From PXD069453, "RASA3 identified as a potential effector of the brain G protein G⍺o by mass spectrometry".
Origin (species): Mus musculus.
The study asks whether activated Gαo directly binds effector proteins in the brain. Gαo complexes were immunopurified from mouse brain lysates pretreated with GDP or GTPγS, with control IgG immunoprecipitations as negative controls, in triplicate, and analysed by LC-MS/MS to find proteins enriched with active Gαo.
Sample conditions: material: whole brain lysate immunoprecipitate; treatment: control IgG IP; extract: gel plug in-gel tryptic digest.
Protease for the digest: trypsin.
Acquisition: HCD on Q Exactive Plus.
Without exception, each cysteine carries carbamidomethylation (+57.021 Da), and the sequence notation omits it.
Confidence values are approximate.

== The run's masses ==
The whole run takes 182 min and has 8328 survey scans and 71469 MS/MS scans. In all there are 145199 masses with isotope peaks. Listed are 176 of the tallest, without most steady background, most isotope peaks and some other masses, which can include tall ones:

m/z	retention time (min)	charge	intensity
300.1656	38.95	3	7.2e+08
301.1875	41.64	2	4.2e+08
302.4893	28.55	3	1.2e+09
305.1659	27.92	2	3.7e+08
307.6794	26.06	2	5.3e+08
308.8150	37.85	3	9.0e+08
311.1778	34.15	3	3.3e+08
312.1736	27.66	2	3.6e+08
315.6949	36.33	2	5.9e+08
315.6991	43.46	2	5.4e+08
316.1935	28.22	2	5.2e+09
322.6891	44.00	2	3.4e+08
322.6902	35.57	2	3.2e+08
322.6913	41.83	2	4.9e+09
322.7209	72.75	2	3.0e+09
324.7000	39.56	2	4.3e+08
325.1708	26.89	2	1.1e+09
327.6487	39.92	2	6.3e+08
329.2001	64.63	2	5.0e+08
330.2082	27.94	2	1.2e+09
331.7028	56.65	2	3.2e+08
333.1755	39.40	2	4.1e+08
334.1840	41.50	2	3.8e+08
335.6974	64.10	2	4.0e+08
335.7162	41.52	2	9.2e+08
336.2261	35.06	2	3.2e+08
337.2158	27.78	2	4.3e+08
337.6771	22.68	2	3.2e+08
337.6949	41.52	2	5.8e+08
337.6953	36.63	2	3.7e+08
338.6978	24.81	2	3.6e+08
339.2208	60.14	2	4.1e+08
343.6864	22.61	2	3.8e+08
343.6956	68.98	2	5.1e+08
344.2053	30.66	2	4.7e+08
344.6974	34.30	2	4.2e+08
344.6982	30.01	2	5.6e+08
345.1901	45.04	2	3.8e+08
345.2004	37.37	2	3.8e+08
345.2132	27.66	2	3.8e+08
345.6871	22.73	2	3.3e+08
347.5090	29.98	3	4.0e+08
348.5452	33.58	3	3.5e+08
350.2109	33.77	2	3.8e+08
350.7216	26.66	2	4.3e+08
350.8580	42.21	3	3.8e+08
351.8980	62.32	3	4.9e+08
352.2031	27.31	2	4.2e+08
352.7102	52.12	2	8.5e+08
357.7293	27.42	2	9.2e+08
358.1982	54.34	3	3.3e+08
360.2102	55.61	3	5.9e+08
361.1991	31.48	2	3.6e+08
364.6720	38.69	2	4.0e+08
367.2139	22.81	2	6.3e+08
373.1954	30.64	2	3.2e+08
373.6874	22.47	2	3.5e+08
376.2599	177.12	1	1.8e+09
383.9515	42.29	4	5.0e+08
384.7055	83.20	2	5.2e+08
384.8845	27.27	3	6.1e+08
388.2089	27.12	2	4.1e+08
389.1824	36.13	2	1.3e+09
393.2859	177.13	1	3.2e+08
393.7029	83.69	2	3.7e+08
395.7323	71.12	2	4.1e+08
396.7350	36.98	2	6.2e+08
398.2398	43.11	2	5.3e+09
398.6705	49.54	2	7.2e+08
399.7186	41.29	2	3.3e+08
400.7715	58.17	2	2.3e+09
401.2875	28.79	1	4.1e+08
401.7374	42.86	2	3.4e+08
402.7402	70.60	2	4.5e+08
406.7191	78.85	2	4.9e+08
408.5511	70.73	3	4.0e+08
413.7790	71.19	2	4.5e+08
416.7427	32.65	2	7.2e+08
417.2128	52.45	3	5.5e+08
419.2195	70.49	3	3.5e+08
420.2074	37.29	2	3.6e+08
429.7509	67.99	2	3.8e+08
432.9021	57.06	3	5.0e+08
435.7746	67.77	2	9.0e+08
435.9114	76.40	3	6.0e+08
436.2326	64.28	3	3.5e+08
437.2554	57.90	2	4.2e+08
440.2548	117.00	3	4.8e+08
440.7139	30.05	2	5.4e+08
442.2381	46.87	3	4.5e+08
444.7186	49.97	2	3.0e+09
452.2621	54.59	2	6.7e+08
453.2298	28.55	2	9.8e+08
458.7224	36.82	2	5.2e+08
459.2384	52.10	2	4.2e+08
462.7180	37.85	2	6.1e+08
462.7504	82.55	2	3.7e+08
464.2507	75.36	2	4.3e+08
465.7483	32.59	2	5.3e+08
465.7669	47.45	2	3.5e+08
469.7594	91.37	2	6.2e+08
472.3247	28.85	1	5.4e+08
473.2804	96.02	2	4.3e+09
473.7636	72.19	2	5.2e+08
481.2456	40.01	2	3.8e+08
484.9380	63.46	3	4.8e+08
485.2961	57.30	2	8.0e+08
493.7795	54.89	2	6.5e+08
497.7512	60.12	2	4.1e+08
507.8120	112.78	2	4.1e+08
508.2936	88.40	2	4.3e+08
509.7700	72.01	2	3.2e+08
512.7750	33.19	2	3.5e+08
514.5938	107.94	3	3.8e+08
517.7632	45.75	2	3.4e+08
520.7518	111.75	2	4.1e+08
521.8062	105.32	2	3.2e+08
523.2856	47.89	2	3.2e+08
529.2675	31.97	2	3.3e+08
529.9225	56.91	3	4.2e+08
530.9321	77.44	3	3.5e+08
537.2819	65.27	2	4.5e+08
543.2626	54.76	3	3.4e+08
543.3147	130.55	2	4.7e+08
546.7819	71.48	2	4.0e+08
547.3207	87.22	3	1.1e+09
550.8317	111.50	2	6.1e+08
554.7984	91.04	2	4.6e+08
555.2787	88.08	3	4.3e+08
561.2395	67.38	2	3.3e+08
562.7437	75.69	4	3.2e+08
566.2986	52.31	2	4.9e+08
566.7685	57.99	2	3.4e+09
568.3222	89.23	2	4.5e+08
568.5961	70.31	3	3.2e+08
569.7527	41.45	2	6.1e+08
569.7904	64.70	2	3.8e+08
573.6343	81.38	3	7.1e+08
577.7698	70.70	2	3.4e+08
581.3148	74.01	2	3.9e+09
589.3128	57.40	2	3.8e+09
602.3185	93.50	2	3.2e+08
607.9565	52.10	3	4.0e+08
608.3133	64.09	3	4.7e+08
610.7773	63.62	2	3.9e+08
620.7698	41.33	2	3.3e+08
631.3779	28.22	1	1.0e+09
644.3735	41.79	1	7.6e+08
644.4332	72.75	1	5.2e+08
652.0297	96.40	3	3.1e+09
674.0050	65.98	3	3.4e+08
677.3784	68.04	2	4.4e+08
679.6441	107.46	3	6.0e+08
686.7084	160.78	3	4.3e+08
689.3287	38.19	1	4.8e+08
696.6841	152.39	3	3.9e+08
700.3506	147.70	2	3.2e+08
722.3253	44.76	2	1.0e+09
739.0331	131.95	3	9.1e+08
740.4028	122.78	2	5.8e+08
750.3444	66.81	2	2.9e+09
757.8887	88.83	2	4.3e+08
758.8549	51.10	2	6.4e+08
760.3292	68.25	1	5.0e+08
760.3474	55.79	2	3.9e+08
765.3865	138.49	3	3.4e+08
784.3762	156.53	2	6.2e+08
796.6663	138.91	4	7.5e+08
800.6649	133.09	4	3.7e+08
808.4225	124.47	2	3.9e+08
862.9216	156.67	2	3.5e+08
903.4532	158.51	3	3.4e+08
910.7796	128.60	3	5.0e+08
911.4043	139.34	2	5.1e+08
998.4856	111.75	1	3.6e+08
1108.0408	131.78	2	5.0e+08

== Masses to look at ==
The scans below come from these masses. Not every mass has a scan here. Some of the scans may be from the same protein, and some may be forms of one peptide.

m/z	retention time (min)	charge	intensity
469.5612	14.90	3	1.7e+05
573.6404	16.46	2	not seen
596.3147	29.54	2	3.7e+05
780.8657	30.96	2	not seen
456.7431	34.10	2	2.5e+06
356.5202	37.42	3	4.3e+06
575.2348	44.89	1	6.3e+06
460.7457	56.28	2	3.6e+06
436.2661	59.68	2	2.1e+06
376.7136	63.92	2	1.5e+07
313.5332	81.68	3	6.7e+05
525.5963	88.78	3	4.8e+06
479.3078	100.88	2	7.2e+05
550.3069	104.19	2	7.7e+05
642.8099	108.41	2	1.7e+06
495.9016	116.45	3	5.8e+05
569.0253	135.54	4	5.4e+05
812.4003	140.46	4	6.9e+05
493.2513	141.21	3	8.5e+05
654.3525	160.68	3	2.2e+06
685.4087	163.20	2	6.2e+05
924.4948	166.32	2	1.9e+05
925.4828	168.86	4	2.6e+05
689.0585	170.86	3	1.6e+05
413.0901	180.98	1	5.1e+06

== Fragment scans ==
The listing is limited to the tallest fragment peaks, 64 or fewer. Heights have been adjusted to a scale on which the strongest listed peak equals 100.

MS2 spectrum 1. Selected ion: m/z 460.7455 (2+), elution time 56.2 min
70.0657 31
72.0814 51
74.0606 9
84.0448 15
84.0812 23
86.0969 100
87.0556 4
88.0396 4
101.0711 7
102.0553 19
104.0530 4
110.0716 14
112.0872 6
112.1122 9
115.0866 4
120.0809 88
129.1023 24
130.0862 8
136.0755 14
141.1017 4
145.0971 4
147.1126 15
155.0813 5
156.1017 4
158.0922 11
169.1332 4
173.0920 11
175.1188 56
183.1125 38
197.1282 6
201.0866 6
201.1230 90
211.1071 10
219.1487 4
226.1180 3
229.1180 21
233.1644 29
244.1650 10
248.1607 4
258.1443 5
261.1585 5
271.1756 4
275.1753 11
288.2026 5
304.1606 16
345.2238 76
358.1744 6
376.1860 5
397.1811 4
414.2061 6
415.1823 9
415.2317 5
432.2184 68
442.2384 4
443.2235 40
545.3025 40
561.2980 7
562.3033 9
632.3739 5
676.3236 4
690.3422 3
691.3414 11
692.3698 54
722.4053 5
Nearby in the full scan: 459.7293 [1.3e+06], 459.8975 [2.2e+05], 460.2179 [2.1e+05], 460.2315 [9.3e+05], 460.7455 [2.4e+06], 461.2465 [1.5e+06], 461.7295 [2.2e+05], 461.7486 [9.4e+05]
Fragment matches: 72.0814 (imm V) | 84.0448 (imm E-H2O) | 86.0969 (imm L/I) | 101.0711 (imm Q) | 102.0553 (a1) | 112.0872 (imm R-NH3) | 120.0809 (imm F) | 158.0922 (y1-NH3) | 175.1188 (y1) | 201.1230 (a2) | 211.1071 (b2-H2O) | 229.1180 (b2) | 233.1644 (internal FI-CO) | 261.1585 (internal FI) | 304.1606 (y2) | 358.1744 (b3-H2O) | 376.1860 (b3) | 414.2061 (y3-H2O) | 432.2184 (y3) | 545.3025 (y4) | 692.3698 (y5)
ID: EVFIQER, probability 0.95
From: Cortactin-binding protein 2 (Cttnbp2, B9EJA2)

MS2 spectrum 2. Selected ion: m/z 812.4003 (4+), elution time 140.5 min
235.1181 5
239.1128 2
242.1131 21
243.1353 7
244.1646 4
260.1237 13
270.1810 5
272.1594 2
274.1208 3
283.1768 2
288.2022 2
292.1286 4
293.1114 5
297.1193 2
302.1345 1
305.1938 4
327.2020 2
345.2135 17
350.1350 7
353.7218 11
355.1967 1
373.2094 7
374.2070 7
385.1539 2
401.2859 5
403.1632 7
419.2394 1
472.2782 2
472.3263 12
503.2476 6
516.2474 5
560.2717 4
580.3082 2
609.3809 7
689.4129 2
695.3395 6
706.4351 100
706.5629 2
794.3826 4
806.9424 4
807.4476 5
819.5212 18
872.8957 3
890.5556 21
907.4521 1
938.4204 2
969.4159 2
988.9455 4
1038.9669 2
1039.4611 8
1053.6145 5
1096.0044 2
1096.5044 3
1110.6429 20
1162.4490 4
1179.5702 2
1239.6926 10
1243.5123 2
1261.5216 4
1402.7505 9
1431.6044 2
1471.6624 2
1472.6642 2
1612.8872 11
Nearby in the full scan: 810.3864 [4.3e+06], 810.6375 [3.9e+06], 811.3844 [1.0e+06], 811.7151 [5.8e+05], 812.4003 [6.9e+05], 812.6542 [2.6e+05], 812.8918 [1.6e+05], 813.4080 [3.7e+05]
Fragment matches: no ion series assigned
ID: none found

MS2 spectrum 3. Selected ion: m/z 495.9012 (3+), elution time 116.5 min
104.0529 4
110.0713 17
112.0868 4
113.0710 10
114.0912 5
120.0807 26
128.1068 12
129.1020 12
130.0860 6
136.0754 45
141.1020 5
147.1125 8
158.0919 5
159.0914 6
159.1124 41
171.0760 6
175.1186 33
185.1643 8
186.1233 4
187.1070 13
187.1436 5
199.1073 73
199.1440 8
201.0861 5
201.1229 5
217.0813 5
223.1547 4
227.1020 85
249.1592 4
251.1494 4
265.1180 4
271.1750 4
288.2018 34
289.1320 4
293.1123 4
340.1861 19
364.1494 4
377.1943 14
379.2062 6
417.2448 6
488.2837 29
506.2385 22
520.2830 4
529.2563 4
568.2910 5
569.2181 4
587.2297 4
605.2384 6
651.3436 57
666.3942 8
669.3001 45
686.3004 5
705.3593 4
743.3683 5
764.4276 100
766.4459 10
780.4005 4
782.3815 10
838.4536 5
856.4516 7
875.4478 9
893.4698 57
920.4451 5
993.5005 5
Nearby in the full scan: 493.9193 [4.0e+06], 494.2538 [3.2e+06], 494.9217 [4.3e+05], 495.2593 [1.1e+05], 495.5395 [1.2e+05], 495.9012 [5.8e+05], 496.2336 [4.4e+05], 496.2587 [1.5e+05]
Fragment matches: 104.0529 (imm M) | 112.0868 (imm R-NH3) | 136.0754 (imm Y) | 158.0919 (y1-NH3) | 175.1186 (y1) | 217.0813 (b2) | 289.1320 (y2-NH3) | 364.1494 (internal YEA) | 377.1943 (y3) | 506.2385 (y4) | 587.2297 (b6-H2O) | 605.2384 (b6) | 669.3001 (y5) | 686.3004 (b7-H2O) | 782.3815 (y6)
ID: TDSTAEVIYEAMR, probability 0.99
From: DCC-interacting protein 13-beta (Appl2, Q8K3G9)

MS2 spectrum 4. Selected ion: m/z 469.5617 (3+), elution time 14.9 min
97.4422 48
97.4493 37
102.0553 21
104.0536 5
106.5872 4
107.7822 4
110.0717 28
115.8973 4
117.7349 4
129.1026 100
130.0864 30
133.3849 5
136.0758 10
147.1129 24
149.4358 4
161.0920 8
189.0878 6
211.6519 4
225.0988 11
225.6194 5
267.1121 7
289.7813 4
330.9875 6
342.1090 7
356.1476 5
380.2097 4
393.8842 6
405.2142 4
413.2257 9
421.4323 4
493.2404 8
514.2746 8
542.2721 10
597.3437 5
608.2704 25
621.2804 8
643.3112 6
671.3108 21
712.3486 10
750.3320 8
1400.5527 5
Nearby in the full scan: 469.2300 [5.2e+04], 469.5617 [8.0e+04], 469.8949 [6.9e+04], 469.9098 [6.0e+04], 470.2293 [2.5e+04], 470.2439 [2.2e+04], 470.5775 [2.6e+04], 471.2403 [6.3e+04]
Fragment matches: 102.0553 (imm E) | 104.0536 (imm M) | 129.1026 (y1-H2O) | 130.0864 (y1-NH3) | 147.1129 (y1) | 413.2257 (b3) | 493.2404 (y4) | 514.2746 (a4) | 542.2721 (b4) | 608.2704 (y5) | 643.3112 (a5) | 671.3108 (b5)
ID: RQQEEKDSQMK, probability 0.99
From: RAS protein activator like 2 (Rasal2, E9PW37)

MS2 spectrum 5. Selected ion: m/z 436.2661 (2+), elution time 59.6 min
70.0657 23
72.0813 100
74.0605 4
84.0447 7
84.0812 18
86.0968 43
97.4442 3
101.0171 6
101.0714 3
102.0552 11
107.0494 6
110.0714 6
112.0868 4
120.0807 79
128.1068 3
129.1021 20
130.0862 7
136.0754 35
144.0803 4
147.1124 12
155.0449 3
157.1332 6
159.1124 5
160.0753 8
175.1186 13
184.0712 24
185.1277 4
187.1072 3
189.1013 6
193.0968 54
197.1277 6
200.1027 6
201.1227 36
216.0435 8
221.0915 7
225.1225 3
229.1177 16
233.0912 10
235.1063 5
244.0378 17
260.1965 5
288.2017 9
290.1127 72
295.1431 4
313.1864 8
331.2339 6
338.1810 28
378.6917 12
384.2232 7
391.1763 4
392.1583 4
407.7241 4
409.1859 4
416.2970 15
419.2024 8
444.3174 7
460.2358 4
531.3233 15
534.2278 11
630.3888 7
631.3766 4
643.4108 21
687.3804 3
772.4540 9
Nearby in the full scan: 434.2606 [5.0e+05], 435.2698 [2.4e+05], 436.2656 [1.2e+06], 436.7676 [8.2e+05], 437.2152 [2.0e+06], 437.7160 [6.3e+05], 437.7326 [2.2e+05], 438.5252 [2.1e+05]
Fragment matches: 72.0813 (imm V) | 84.0447 (imm E-H2O) | 84.0812 (imm K-NH3) | 86.0968 (imm L/I) | 101.0714 (imm Q) | 102.0552 (imm E) | 129.1021 (y1-H2O) | 130.0862 (y1-NH3) | 147.1124 (y1) | 201.1227 (a2) | 229.1177 (b2) | 260.1965 (y2) | 313.1864 (internal AQL) | 331.2339 (y3) | 384.2232 (internal AQLA) | 444.3174 (y4) | 643.4108 (y6) | 772.4540 (y7)
ID: VEAQLALK, probability 0.99
From: Syntaphilin (Snph, Q80U23) (or a close relative)

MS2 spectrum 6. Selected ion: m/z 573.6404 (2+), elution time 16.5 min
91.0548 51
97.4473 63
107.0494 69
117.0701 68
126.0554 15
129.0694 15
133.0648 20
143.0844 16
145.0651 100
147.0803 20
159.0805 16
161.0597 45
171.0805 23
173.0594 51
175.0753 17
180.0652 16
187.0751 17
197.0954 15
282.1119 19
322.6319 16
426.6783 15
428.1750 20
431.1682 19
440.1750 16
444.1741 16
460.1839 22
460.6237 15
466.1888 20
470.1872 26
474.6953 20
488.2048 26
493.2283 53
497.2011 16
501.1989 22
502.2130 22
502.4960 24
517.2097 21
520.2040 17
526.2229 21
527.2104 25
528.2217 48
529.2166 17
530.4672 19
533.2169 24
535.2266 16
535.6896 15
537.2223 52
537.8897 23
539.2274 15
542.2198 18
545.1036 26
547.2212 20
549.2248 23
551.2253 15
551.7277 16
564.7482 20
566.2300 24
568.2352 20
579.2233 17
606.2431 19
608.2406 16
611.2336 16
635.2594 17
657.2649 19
Fragment matches: no ion series assigned
ID: none found

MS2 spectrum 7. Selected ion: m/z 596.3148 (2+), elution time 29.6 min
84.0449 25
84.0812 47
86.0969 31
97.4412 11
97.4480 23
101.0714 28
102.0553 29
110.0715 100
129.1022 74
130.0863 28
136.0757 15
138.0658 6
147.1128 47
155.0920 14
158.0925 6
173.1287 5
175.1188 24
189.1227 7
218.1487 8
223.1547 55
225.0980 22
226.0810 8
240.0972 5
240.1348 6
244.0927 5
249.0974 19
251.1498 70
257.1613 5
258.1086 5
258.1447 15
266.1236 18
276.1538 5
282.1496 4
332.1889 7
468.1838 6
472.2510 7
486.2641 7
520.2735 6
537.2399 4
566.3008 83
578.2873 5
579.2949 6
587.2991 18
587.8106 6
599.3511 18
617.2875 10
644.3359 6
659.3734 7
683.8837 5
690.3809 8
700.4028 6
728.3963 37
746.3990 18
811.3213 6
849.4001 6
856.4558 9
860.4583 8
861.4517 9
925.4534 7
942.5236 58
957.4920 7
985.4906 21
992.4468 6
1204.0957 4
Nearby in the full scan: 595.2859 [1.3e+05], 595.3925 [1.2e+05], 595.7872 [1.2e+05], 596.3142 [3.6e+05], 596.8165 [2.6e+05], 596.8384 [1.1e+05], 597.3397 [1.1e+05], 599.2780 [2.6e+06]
Fragment matches: no ion series assigned
ID: not identified

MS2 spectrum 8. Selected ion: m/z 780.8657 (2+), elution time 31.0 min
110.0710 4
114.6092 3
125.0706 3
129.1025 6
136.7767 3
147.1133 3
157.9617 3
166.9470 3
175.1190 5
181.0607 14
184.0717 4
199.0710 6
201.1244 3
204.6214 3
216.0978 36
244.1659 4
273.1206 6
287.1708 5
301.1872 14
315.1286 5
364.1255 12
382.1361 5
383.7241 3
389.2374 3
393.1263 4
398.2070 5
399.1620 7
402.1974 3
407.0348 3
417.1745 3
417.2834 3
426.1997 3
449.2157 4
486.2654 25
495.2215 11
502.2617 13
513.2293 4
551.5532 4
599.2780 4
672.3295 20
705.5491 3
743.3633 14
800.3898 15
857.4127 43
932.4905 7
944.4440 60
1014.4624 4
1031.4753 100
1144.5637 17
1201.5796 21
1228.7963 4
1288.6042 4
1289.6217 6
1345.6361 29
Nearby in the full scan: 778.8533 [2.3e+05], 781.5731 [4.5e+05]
Fragment matches: 129.1025 (y1-H2O) | 147.1133 (y1) | 199.0710 (b2-NH3) | 201.1244 (internal LS) | 216.0978 (b2) | 244.1659 (y2) | 273.1206 (b3) | 301.1872 (y3) | 315.1286 (internal EGQ) | 399.1620 (b5-H2O) | 417.1745 (b5) | 486.2654 (y5) | 513.2293 (b6-NH3) | 599.2780 (b7-H2O) | 672.3295 (y7) | 743.3633 (y8) | 800.3898 (y9) | 857.4127 (y10) | 944.4440 (y11) | 1031.4753 (y12) | 1144.5637 (y13) | 1201.5796 (y14) | 1288.6042 (y15) | 1345.6361 (y16)
ID: SQGSGLSSGGAGEGQGPK, probability 0.99
From: Bifunctional glutamate/proline--tRNA ligase (Eprs1, Q8CGC7)

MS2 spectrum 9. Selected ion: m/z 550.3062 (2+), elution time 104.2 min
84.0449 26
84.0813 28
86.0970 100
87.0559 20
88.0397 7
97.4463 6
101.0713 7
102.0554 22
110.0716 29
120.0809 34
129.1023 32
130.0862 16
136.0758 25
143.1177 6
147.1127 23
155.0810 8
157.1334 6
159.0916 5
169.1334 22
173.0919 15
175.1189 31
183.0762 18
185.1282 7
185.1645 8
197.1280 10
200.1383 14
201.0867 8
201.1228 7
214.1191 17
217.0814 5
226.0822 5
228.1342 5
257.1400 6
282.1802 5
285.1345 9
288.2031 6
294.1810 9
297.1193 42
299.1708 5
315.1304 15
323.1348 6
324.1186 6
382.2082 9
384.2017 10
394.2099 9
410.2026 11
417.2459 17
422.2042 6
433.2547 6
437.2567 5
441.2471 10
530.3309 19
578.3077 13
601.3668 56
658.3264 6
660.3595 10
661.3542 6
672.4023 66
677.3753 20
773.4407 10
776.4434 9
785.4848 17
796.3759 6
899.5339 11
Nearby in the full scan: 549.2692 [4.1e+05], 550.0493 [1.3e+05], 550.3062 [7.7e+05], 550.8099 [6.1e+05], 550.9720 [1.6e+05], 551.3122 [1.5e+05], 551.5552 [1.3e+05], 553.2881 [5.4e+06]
Fragment matches: 84.0449 (imm E-H2O) | 86.0970 (imm L/I) | 87.0559 (imm N) | 102.0554 (a1) | 157.1334 (internal LA-CO) | 173.0919 (a2) | 175.1189 (y1) | 183.0762 (b2-H2O) | 185.1282 (internal LA) | 200.1383 (internal NL-CO) | 201.0867 (b2) | 228.1342 (internal NL) | 297.1193 (b3-H2O) | 299.1708 (internal ANL) | 315.1304 (b3) | 410.2026 (b4-H2O) | 417.2459 (y3) | 530.3309 (y4) | 601.3668 (y5) | 672.4023 (y6) | 785.4848 (y7) | 899.5339 (y8)
ID: EANLAAIIER, probability 0.90
From: Stathmin-2 (Stmn2, P55821)

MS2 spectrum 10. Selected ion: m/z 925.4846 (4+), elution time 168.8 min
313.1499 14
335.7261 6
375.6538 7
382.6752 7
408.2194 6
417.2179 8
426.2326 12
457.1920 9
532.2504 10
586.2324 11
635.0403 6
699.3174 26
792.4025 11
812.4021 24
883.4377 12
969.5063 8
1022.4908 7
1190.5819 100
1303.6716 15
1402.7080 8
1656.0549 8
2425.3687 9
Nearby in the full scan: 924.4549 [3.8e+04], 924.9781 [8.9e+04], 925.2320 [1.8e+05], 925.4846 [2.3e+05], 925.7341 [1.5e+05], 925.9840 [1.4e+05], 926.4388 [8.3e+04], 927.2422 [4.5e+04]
Fragment matches: 313.1499 (b4-H2O) | 417.2179 (y3) | 426.2326 (b5-H2O) | 457.1920 (internal PETE) | 532.2504 (y4) | 586.2324 (internal PETEE) | 699.3174 (internal PETEEL) | 792.4025 (y6) | 1022.4908 (y8) | 1190.5819 (y10) | 1303.6716 (y11) | 1402.7080 (y12)
ID: ATASIPETEELIAPGTPIQFDIVLPATEFLDQNR as its M+2 isotope, probability 0.60
From: DCC-interacting protein 13-beta (Appl2, Q8K3G9), if the peptide is right

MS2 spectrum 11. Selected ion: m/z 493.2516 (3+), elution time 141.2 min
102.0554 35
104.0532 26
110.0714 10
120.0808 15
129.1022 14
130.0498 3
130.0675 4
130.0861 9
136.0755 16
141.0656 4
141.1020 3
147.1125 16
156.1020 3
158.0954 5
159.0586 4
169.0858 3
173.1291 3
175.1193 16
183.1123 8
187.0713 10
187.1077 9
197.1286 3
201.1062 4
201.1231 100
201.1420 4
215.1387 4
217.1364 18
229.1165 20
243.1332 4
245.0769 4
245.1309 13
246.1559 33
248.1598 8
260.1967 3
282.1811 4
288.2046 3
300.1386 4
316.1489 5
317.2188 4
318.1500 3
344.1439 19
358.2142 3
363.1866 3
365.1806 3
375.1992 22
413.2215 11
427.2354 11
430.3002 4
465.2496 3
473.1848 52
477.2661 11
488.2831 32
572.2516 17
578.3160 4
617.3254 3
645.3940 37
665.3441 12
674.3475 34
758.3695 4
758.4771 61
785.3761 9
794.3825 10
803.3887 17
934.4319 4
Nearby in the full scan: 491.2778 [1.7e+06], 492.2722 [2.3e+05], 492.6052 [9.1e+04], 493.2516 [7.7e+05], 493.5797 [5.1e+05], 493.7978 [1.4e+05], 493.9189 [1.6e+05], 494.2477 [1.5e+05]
Fragment matches: 102.0554 (imm E) | 104.0532 (imm M) | 175.1193 (y1) | 217.1364 (a2) | 245.1309 (b2) | 246.1559 (y2) | 300.1386 (internal SVM-H2O) | 318.1500 (internal SVM) | 358.2142 (b3) | 375.1992 (y3) | 427.2354 (b4-H2O) | 488.2831 (y4) | 617.3254 (y5) | 665.3441 (y12-NH3 2+) | 674.3475 (y6) | 785.3761 (y7-H2O) | 803.3887 (y7) | 934.4319 (y8)
ID: MLLSVMEGELEAR, probability 0.99
From: Cortactin-binding protein 2 (Cttnbp2, B9EJA2)

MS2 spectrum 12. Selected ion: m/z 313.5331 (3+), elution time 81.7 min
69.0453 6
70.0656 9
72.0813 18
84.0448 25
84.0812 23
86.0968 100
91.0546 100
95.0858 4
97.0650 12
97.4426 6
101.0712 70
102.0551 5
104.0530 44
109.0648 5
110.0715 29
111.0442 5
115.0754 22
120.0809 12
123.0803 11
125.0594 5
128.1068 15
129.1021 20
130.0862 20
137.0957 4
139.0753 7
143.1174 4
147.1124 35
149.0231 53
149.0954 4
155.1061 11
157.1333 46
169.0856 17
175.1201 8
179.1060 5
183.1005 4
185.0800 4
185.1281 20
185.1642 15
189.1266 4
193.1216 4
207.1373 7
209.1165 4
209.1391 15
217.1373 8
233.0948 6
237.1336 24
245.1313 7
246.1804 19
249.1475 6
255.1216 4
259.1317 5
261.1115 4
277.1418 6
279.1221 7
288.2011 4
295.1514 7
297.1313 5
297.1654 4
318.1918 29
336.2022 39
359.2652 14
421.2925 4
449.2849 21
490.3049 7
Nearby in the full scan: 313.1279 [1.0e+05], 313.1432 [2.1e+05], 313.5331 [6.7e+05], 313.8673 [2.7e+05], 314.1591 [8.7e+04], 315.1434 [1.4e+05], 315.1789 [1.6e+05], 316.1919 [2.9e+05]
Fragment matches: 72.0813 (imm V) | 84.0812 (imm K-NH3) | 86.0968 (imm L/I) | 104.0530 (imm M) | 110.0715 (imm H) | 129.1021 (y1-H2O) | 130.0862 (y1-NH3) | 147.1124 (y1) | 209.1391 (a2) | 237.1336 (b2) | 246.1804 (y2) | 318.1918 (b3-H2O) | 336.2022 (b3) | 359.2652 (y3) | 421.2925 (a4) | 449.2849 (b4) | 490.3049 (y4)
ID: HVVLMLVK, probability 0.99
From: Cortactin-binding protein 2 (Cttnbp2, B9EJA2)

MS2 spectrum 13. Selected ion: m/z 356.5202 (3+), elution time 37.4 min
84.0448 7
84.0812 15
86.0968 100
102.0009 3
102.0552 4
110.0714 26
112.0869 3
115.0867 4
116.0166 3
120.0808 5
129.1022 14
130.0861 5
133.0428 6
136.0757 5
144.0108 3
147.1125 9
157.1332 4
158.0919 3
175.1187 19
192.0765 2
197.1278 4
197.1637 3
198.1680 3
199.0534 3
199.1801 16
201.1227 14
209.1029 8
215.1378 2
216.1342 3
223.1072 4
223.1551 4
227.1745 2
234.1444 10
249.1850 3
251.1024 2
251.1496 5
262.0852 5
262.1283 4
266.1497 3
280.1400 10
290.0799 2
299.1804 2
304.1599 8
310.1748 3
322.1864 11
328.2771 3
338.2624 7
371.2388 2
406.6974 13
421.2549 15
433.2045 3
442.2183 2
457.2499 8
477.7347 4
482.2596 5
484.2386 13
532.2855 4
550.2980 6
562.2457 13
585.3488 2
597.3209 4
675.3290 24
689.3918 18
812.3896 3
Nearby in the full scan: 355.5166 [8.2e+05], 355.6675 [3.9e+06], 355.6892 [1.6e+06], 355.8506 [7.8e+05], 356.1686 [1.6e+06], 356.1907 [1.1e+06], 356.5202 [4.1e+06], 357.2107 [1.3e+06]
Fragment matches: 84.0448 (imm E-H2O) | 86.0968 (imm L/I) | 102.0552 (imm E) | 110.0714 (imm H) | 112.0869 (imm R-NH3) | 157.1332 (a2) | 158.0919 (y1-NH3) | 175.1187 (y1) | 209.1029 (internal AH) | 223.1551 (internal HL-CO) | 251.1496 (internal HL) | 280.1400 (internal AAH) | 304.1599 (y2) | 322.1864 (internal AHL) | 406.6974 (y6 2+) | 433.2045 (y3) | 442.2183 (y7 2+) | 477.7347 (y8 2+) | 562.2457 (y4) | 675.3290 (y5) | 812.3896 (y6)
ID: LAAHLEEER, probability 0.99
From: Cortactin-binding protein 2 (Cttnbp2, B9EJA2)

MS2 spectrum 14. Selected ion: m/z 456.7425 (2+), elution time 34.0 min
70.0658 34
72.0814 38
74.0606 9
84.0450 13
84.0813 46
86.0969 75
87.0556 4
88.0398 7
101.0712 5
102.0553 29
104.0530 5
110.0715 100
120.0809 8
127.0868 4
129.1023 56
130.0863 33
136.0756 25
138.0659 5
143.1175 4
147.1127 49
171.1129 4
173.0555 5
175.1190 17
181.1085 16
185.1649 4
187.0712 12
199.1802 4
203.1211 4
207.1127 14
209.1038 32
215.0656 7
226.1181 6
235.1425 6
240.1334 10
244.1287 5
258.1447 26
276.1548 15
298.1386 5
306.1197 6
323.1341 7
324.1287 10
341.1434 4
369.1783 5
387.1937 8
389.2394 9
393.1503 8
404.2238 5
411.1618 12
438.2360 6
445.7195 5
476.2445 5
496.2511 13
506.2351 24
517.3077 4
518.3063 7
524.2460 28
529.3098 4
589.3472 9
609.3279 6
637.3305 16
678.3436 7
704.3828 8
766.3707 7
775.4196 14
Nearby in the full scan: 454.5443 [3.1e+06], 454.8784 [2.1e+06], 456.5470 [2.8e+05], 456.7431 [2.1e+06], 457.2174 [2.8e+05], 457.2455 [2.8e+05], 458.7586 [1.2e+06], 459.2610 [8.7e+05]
Fragment matches: 84.0450 (imm E-H2O) | 84.0813 (imm K-NH3) | 86.0969 (imm L/I) | 88.0398 (imm D) | 102.0553 (imm E) | 110.0715 (imm H) | 129.1023 (y1-H2O) | 130.0863 (y1-NH3) | 147.1127 (y1) | 181.1085 (a2) | 187.0712 (internal AD) | 209.1038 (b2) | 258.1447 (y2-H2O) | 276.1548 (y2) | 306.1197 (b3-H2O) | 324.1287 (b3) | 389.2394 (y3) | 393.1503 (b4-H2O) | 411.1618 (b4) | 496.2511 (a5) | 506.2351 (b5-H2O) | 524.2460 (b5) | 637.3305 (b6) | 704.3828 (y6) | 766.3707 (b7) | 775.4196 (y7)
ID: HADSILEK, probability 0.99
From: Inositol 1,4,5-trisphosphate-gated calcium channel ITPR1 (Itpr1, P11881)

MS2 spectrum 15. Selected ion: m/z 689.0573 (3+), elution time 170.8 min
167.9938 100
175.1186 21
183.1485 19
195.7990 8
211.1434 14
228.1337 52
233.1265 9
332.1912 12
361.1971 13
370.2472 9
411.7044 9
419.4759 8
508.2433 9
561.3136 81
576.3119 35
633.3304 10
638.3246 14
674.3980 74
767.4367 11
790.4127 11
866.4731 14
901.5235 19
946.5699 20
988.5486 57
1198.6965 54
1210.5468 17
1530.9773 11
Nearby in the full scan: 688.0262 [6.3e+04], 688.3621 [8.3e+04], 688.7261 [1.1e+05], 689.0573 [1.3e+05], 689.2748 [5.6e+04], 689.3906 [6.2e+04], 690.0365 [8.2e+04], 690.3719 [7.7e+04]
Fragment matches: 175.1186 (y1) | 183.1485 (internal PL-CO) | 211.1434 (internal PL) | 228.1337 (b3) | 361.1971 (y2) | 561.3136 (y4) | 638.3246 (b9-H2O) | 674.3980 (y5) | 866.4731 (b11) | 901.5235 (y7) | 988.5486 (y8) | 1198.6965 (y10)
ID: GGILGGGSGPLPLSNLLSIWR as its M+1 isotope, probability 0.90
From: Ankyrin repeat and sterile alpha motif domain-containing protein 1B (Anks1b, Q8BIZ1)

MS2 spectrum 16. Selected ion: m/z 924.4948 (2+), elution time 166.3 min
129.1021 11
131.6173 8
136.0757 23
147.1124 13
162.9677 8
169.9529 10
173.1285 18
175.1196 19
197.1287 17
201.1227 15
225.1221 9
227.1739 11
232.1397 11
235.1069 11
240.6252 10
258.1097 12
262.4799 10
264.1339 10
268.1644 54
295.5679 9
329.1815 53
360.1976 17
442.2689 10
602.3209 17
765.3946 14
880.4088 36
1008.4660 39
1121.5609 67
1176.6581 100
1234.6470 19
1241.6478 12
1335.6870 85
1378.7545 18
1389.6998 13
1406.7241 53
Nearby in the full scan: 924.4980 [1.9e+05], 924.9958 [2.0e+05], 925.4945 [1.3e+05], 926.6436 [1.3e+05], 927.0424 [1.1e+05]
Fragment matches: 136.0757 (imm Y) | 173.1285 (a2) | 175.1196 (y1) | 201.1227 (b2) | 227.1739 (internal LL) | 232.1397 (y2) | 258.1097 (internal EGA) | 329.1815 (b3) | 360.1976 (y4) | 442.2689 (b4) | 602.3209 (y6) | 765.3946 (y7) | 880.4088 (y8) | 1008.4660 (y9) | 1121.5609 (y10) | 1234.6470 (y11) | 1335.6870 (y12) | 1389.6998 (y13-NH3) | 1406.7241 (y13)
ID: SLQIATLLQDYLEGAGR, probability 0.99
From: Ankyrin repeat and sterile alpha motif domain-containing protein 1B (Anks1b, Q8BIZ1)

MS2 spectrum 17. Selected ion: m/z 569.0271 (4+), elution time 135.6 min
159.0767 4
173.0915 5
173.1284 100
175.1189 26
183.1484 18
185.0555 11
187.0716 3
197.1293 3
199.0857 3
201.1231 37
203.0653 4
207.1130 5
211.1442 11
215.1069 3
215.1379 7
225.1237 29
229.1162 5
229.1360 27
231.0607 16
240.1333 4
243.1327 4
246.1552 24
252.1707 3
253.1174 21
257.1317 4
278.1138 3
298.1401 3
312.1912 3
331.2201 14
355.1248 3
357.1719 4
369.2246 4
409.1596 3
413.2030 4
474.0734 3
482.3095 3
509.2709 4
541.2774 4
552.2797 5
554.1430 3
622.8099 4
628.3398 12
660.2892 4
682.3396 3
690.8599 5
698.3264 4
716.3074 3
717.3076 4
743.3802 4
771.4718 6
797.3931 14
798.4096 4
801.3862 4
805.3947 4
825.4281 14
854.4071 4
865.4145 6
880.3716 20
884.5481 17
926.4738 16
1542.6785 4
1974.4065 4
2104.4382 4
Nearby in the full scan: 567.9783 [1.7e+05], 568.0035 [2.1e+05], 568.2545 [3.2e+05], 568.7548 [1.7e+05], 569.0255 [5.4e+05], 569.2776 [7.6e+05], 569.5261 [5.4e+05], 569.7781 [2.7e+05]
Fragment matches: 173.1284 (a2) | 175.1189 (y1) | 201.1231 (b2) | 298.1401 (b3-H2O) | 331.2201 (y2) | 541.2774 (y8 2+) | 622.8099 (y9 2+) | 743.3802 (y11 2+) | 865.4145 (y13 2+) | 926.4738 (y7-H2O)
ID: SIDDLEDQLYHQLEQN[+0.9840]RR, probability 0.70 or SIDDLEDQLYHQ[+0.9840]LEQNRR, probability 0.10 or SIDDLEDQLYHQLEQ[+0.9840]NRR, probability 0.05
Localization is not certain.
From: Tropomyosin 1, alpha (Tpm1, E9Q452)

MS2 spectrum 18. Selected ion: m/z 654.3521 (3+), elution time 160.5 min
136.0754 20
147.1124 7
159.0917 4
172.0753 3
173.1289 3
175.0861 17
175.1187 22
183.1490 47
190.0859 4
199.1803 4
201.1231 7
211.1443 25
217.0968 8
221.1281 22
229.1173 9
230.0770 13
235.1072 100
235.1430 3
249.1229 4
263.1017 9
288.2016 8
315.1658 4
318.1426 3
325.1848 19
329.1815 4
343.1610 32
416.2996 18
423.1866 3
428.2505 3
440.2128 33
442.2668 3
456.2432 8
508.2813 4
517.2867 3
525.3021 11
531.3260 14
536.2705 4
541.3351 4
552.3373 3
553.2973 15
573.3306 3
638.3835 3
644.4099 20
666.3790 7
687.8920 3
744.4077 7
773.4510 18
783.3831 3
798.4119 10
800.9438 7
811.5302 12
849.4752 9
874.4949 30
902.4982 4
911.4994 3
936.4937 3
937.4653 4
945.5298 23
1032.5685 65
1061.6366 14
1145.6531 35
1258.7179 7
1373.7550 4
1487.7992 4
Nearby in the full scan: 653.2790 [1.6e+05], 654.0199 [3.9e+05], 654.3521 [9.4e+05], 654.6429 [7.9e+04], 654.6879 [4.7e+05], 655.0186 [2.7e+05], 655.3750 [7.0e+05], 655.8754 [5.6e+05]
Fragment matches: no ion series assigned
ID: not identified

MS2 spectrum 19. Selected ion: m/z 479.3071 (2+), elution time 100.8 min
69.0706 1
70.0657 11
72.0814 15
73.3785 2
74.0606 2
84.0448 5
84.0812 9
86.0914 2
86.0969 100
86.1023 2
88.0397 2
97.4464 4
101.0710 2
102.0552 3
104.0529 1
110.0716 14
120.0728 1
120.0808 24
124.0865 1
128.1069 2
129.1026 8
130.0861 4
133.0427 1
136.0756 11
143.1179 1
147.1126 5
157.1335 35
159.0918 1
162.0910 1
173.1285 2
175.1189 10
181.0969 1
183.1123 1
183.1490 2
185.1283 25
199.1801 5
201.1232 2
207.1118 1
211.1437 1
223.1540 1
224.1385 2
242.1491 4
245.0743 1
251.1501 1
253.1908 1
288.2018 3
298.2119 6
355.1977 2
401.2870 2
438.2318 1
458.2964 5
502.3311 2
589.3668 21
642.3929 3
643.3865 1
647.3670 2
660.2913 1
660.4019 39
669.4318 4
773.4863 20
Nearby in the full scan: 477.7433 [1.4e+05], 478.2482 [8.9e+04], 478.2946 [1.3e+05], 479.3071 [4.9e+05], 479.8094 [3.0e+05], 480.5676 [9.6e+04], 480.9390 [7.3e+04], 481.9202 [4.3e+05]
Fragment matches: 74.0606 (imm T) | 86.0969 (imm L/I) | 157.1335 (a2) | 175.1189 (y1) | 185.1283 (b2) | 288.2018 (y2) | 298.2119 (b3) | 401.2870 (y3) | 502.3311 (y4) | 589.3668 (y5) | 642.3929 (y6-H2O) | 660.4019 (y6) | 773.4863 (y7)
ID: ALIASTILR, probability 0.99
From: Inositol 1,4,5-trisphosphate-gated calcium channel ITPR1 (Itpr1, P11881)

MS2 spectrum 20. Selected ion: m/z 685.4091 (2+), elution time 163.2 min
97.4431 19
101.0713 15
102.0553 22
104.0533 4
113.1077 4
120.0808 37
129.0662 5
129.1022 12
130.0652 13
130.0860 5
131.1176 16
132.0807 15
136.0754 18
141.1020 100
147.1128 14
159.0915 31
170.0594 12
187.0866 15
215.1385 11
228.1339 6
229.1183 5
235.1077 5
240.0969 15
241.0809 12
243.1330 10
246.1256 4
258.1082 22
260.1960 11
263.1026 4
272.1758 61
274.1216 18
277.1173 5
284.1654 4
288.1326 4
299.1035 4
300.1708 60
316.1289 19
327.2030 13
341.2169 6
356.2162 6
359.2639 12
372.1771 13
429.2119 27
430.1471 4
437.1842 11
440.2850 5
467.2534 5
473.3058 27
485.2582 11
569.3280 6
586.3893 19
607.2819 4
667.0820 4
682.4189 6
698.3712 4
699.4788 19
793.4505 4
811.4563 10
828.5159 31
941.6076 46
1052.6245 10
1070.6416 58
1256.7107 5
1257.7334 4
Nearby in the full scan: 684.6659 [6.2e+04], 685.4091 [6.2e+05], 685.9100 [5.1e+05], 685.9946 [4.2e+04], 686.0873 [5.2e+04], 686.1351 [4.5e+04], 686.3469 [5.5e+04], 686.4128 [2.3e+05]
Fragment matches: 102.0553 (imm E) | 129.1022 (y1-H2O) | 130.0860 (y1-NH3) | 147.1128 (y1) | 159.0915 (imm W) | 215.1385 (internal EL-CO) | 228.1339 (internal IN) | 243.1330 (internal EL) | 260.1960 (y2) | 272.1758 (a2) | 288.1326 (internal WE-CO) | 300.1708 (b2) | 316.1289 (internal WE) | 327.2030 (internal INV) | 341.2169 (internal LIN) | 356.2162 (internal LEL) | 359.2639 (y3) | 372.1771 (internal ELE) | 429.2119 (b3) | 440.2850 (internal LINV) | 473.3058 (y4) | 485.2582 (internal ELEL) | 586.3893 (y5) | 699.4788 (y6) | 828.5159 (y7) | 941.6076 (y8) | 1052.6245 (y9-H2O) | 1070.6416 (y9) | 1256.7107 (y10)
ID: IWELELINVLK, probability 0.99
From: Ankyrin repeat and sterile alpha motif domain-containing protein 1B (Anks1b, Q8BIZ1)

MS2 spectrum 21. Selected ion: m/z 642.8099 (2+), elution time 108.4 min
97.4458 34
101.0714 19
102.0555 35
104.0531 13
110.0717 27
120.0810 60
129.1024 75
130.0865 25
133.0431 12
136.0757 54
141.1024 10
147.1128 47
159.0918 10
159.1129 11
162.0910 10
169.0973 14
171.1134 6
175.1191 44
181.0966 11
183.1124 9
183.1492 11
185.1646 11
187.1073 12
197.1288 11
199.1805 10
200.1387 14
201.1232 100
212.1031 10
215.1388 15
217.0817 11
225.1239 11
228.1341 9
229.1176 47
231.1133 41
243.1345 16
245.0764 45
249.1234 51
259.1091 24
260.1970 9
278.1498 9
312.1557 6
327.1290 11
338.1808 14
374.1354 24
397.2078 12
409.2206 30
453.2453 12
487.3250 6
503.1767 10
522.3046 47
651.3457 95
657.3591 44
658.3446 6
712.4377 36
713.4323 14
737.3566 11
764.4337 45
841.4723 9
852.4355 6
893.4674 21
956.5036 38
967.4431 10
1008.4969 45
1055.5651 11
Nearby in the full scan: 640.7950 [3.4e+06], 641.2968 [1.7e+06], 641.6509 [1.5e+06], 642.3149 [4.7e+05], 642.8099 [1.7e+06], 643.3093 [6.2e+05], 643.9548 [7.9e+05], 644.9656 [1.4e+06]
Fragment matches: 102.0555 (a1) | 120.0810 (imm F) | 136.0757 (imm Y) | 175.1191 (y1) | 249.1234 (a2) | 259.1091 (b2-H2O) | 338.1808 (y2) | 374.1354 (b3-H2O) | 409.2206 (y3) | 503.1767 (b4-H2O) | 522.3046 (y4) | 651.3457 (y5) | 764.4337 (y6) | 893.4674 (y7) | 1008.4969 (y8)
ID: EFDEIELAYR, probability 0.99
From: Glutamate receptor ionotropic, NMDA 2B (Grin2b, Q01097)

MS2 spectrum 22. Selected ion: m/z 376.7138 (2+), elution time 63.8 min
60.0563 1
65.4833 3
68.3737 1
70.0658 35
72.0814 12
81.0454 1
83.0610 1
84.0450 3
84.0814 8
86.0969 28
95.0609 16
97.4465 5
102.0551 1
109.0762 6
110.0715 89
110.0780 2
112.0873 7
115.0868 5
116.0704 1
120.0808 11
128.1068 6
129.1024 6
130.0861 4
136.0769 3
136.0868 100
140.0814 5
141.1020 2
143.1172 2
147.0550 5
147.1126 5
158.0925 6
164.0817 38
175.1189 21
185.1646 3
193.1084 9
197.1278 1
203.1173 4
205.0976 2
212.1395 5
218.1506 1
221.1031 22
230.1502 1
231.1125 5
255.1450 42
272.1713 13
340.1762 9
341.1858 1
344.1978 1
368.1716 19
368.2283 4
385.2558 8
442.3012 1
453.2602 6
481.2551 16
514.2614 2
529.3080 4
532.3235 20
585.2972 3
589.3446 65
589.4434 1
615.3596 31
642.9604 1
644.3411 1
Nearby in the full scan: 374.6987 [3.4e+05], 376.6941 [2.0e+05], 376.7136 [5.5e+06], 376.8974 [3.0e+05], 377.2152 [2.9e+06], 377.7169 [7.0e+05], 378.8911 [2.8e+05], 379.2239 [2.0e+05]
Fragment matches: no ion series assigned
ID: no confident match

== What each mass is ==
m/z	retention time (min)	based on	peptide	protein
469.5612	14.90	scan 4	RQQEEKDSQMK	Rasal2
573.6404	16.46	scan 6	unknown	-
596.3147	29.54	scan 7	unknown	-
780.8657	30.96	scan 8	SQGSGLSSGGAGEGQGPK	Eprs1
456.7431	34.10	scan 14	HADSILEK	Itpr1
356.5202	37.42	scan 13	LAAHLEEER	Cttnbp2
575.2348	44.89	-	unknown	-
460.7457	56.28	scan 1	EVFIQER	Cttnbp2
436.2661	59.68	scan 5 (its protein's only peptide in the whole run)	VEAQLALK	Snph (or a close relative) (rests on one peptide)
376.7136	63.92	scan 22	unknown	-
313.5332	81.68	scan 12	HVVLMLVK	Cttnbp2
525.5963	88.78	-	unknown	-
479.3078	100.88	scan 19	ALIASTILR	Itpr1
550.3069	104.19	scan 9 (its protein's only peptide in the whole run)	EANLAAIIER	Stmn2 (rests on one peptide)
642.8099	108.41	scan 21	EFDEIELAYR	Grin2b
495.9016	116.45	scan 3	TDSTAEVIYEAMR	Appl2
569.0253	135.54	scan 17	SIDDLEDQLYHQLEQN[+0.9840]RR (site uncertain)	Tpm1
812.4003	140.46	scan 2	unknown	-
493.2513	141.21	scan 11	MLLSVMEGELEAR	Cttnbp2
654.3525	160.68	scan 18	unknown	-
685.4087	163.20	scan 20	IWELELINVLK	Anks1b
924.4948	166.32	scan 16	SLQIATLLQDYLEGAGR	Anks1b
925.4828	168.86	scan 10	ATASIPETEELIAPGTPIQFDIVLPATEFLDQNR as its M+2 isotope (uncertain)	Appl2, if the peptide is right
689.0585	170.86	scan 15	GGILGGGSGPLPLSNLLSIWR as its M+1 isotope	Anks1b
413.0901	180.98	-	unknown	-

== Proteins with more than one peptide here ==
- Scans 1, 11, 12 and 13: 4 peptides of Cortactin-binding protein 2 (Cttnbp2, B9EJA2). These scans cover residues 43-55, 68-74, 155-163 and 168-175 of its 1648 residues.
- Scans 14 and 19: 2 peptides of Inositol 1,4,5-trisphosphate-gated calcium channel ITPR1 (Itpr1, P11881). These scans cover residues 1469-1476 and 2334-2342 of its 2749 residues.
- Scans 15, 16 and 20: 3 peptides of Ankyrin repeat and sterile alpha motif domain-containing protein 1B (Anks1b, Q8BIZ1). These scans cover residues 28-48, 274-290 and 918-928 of its 1259 residues.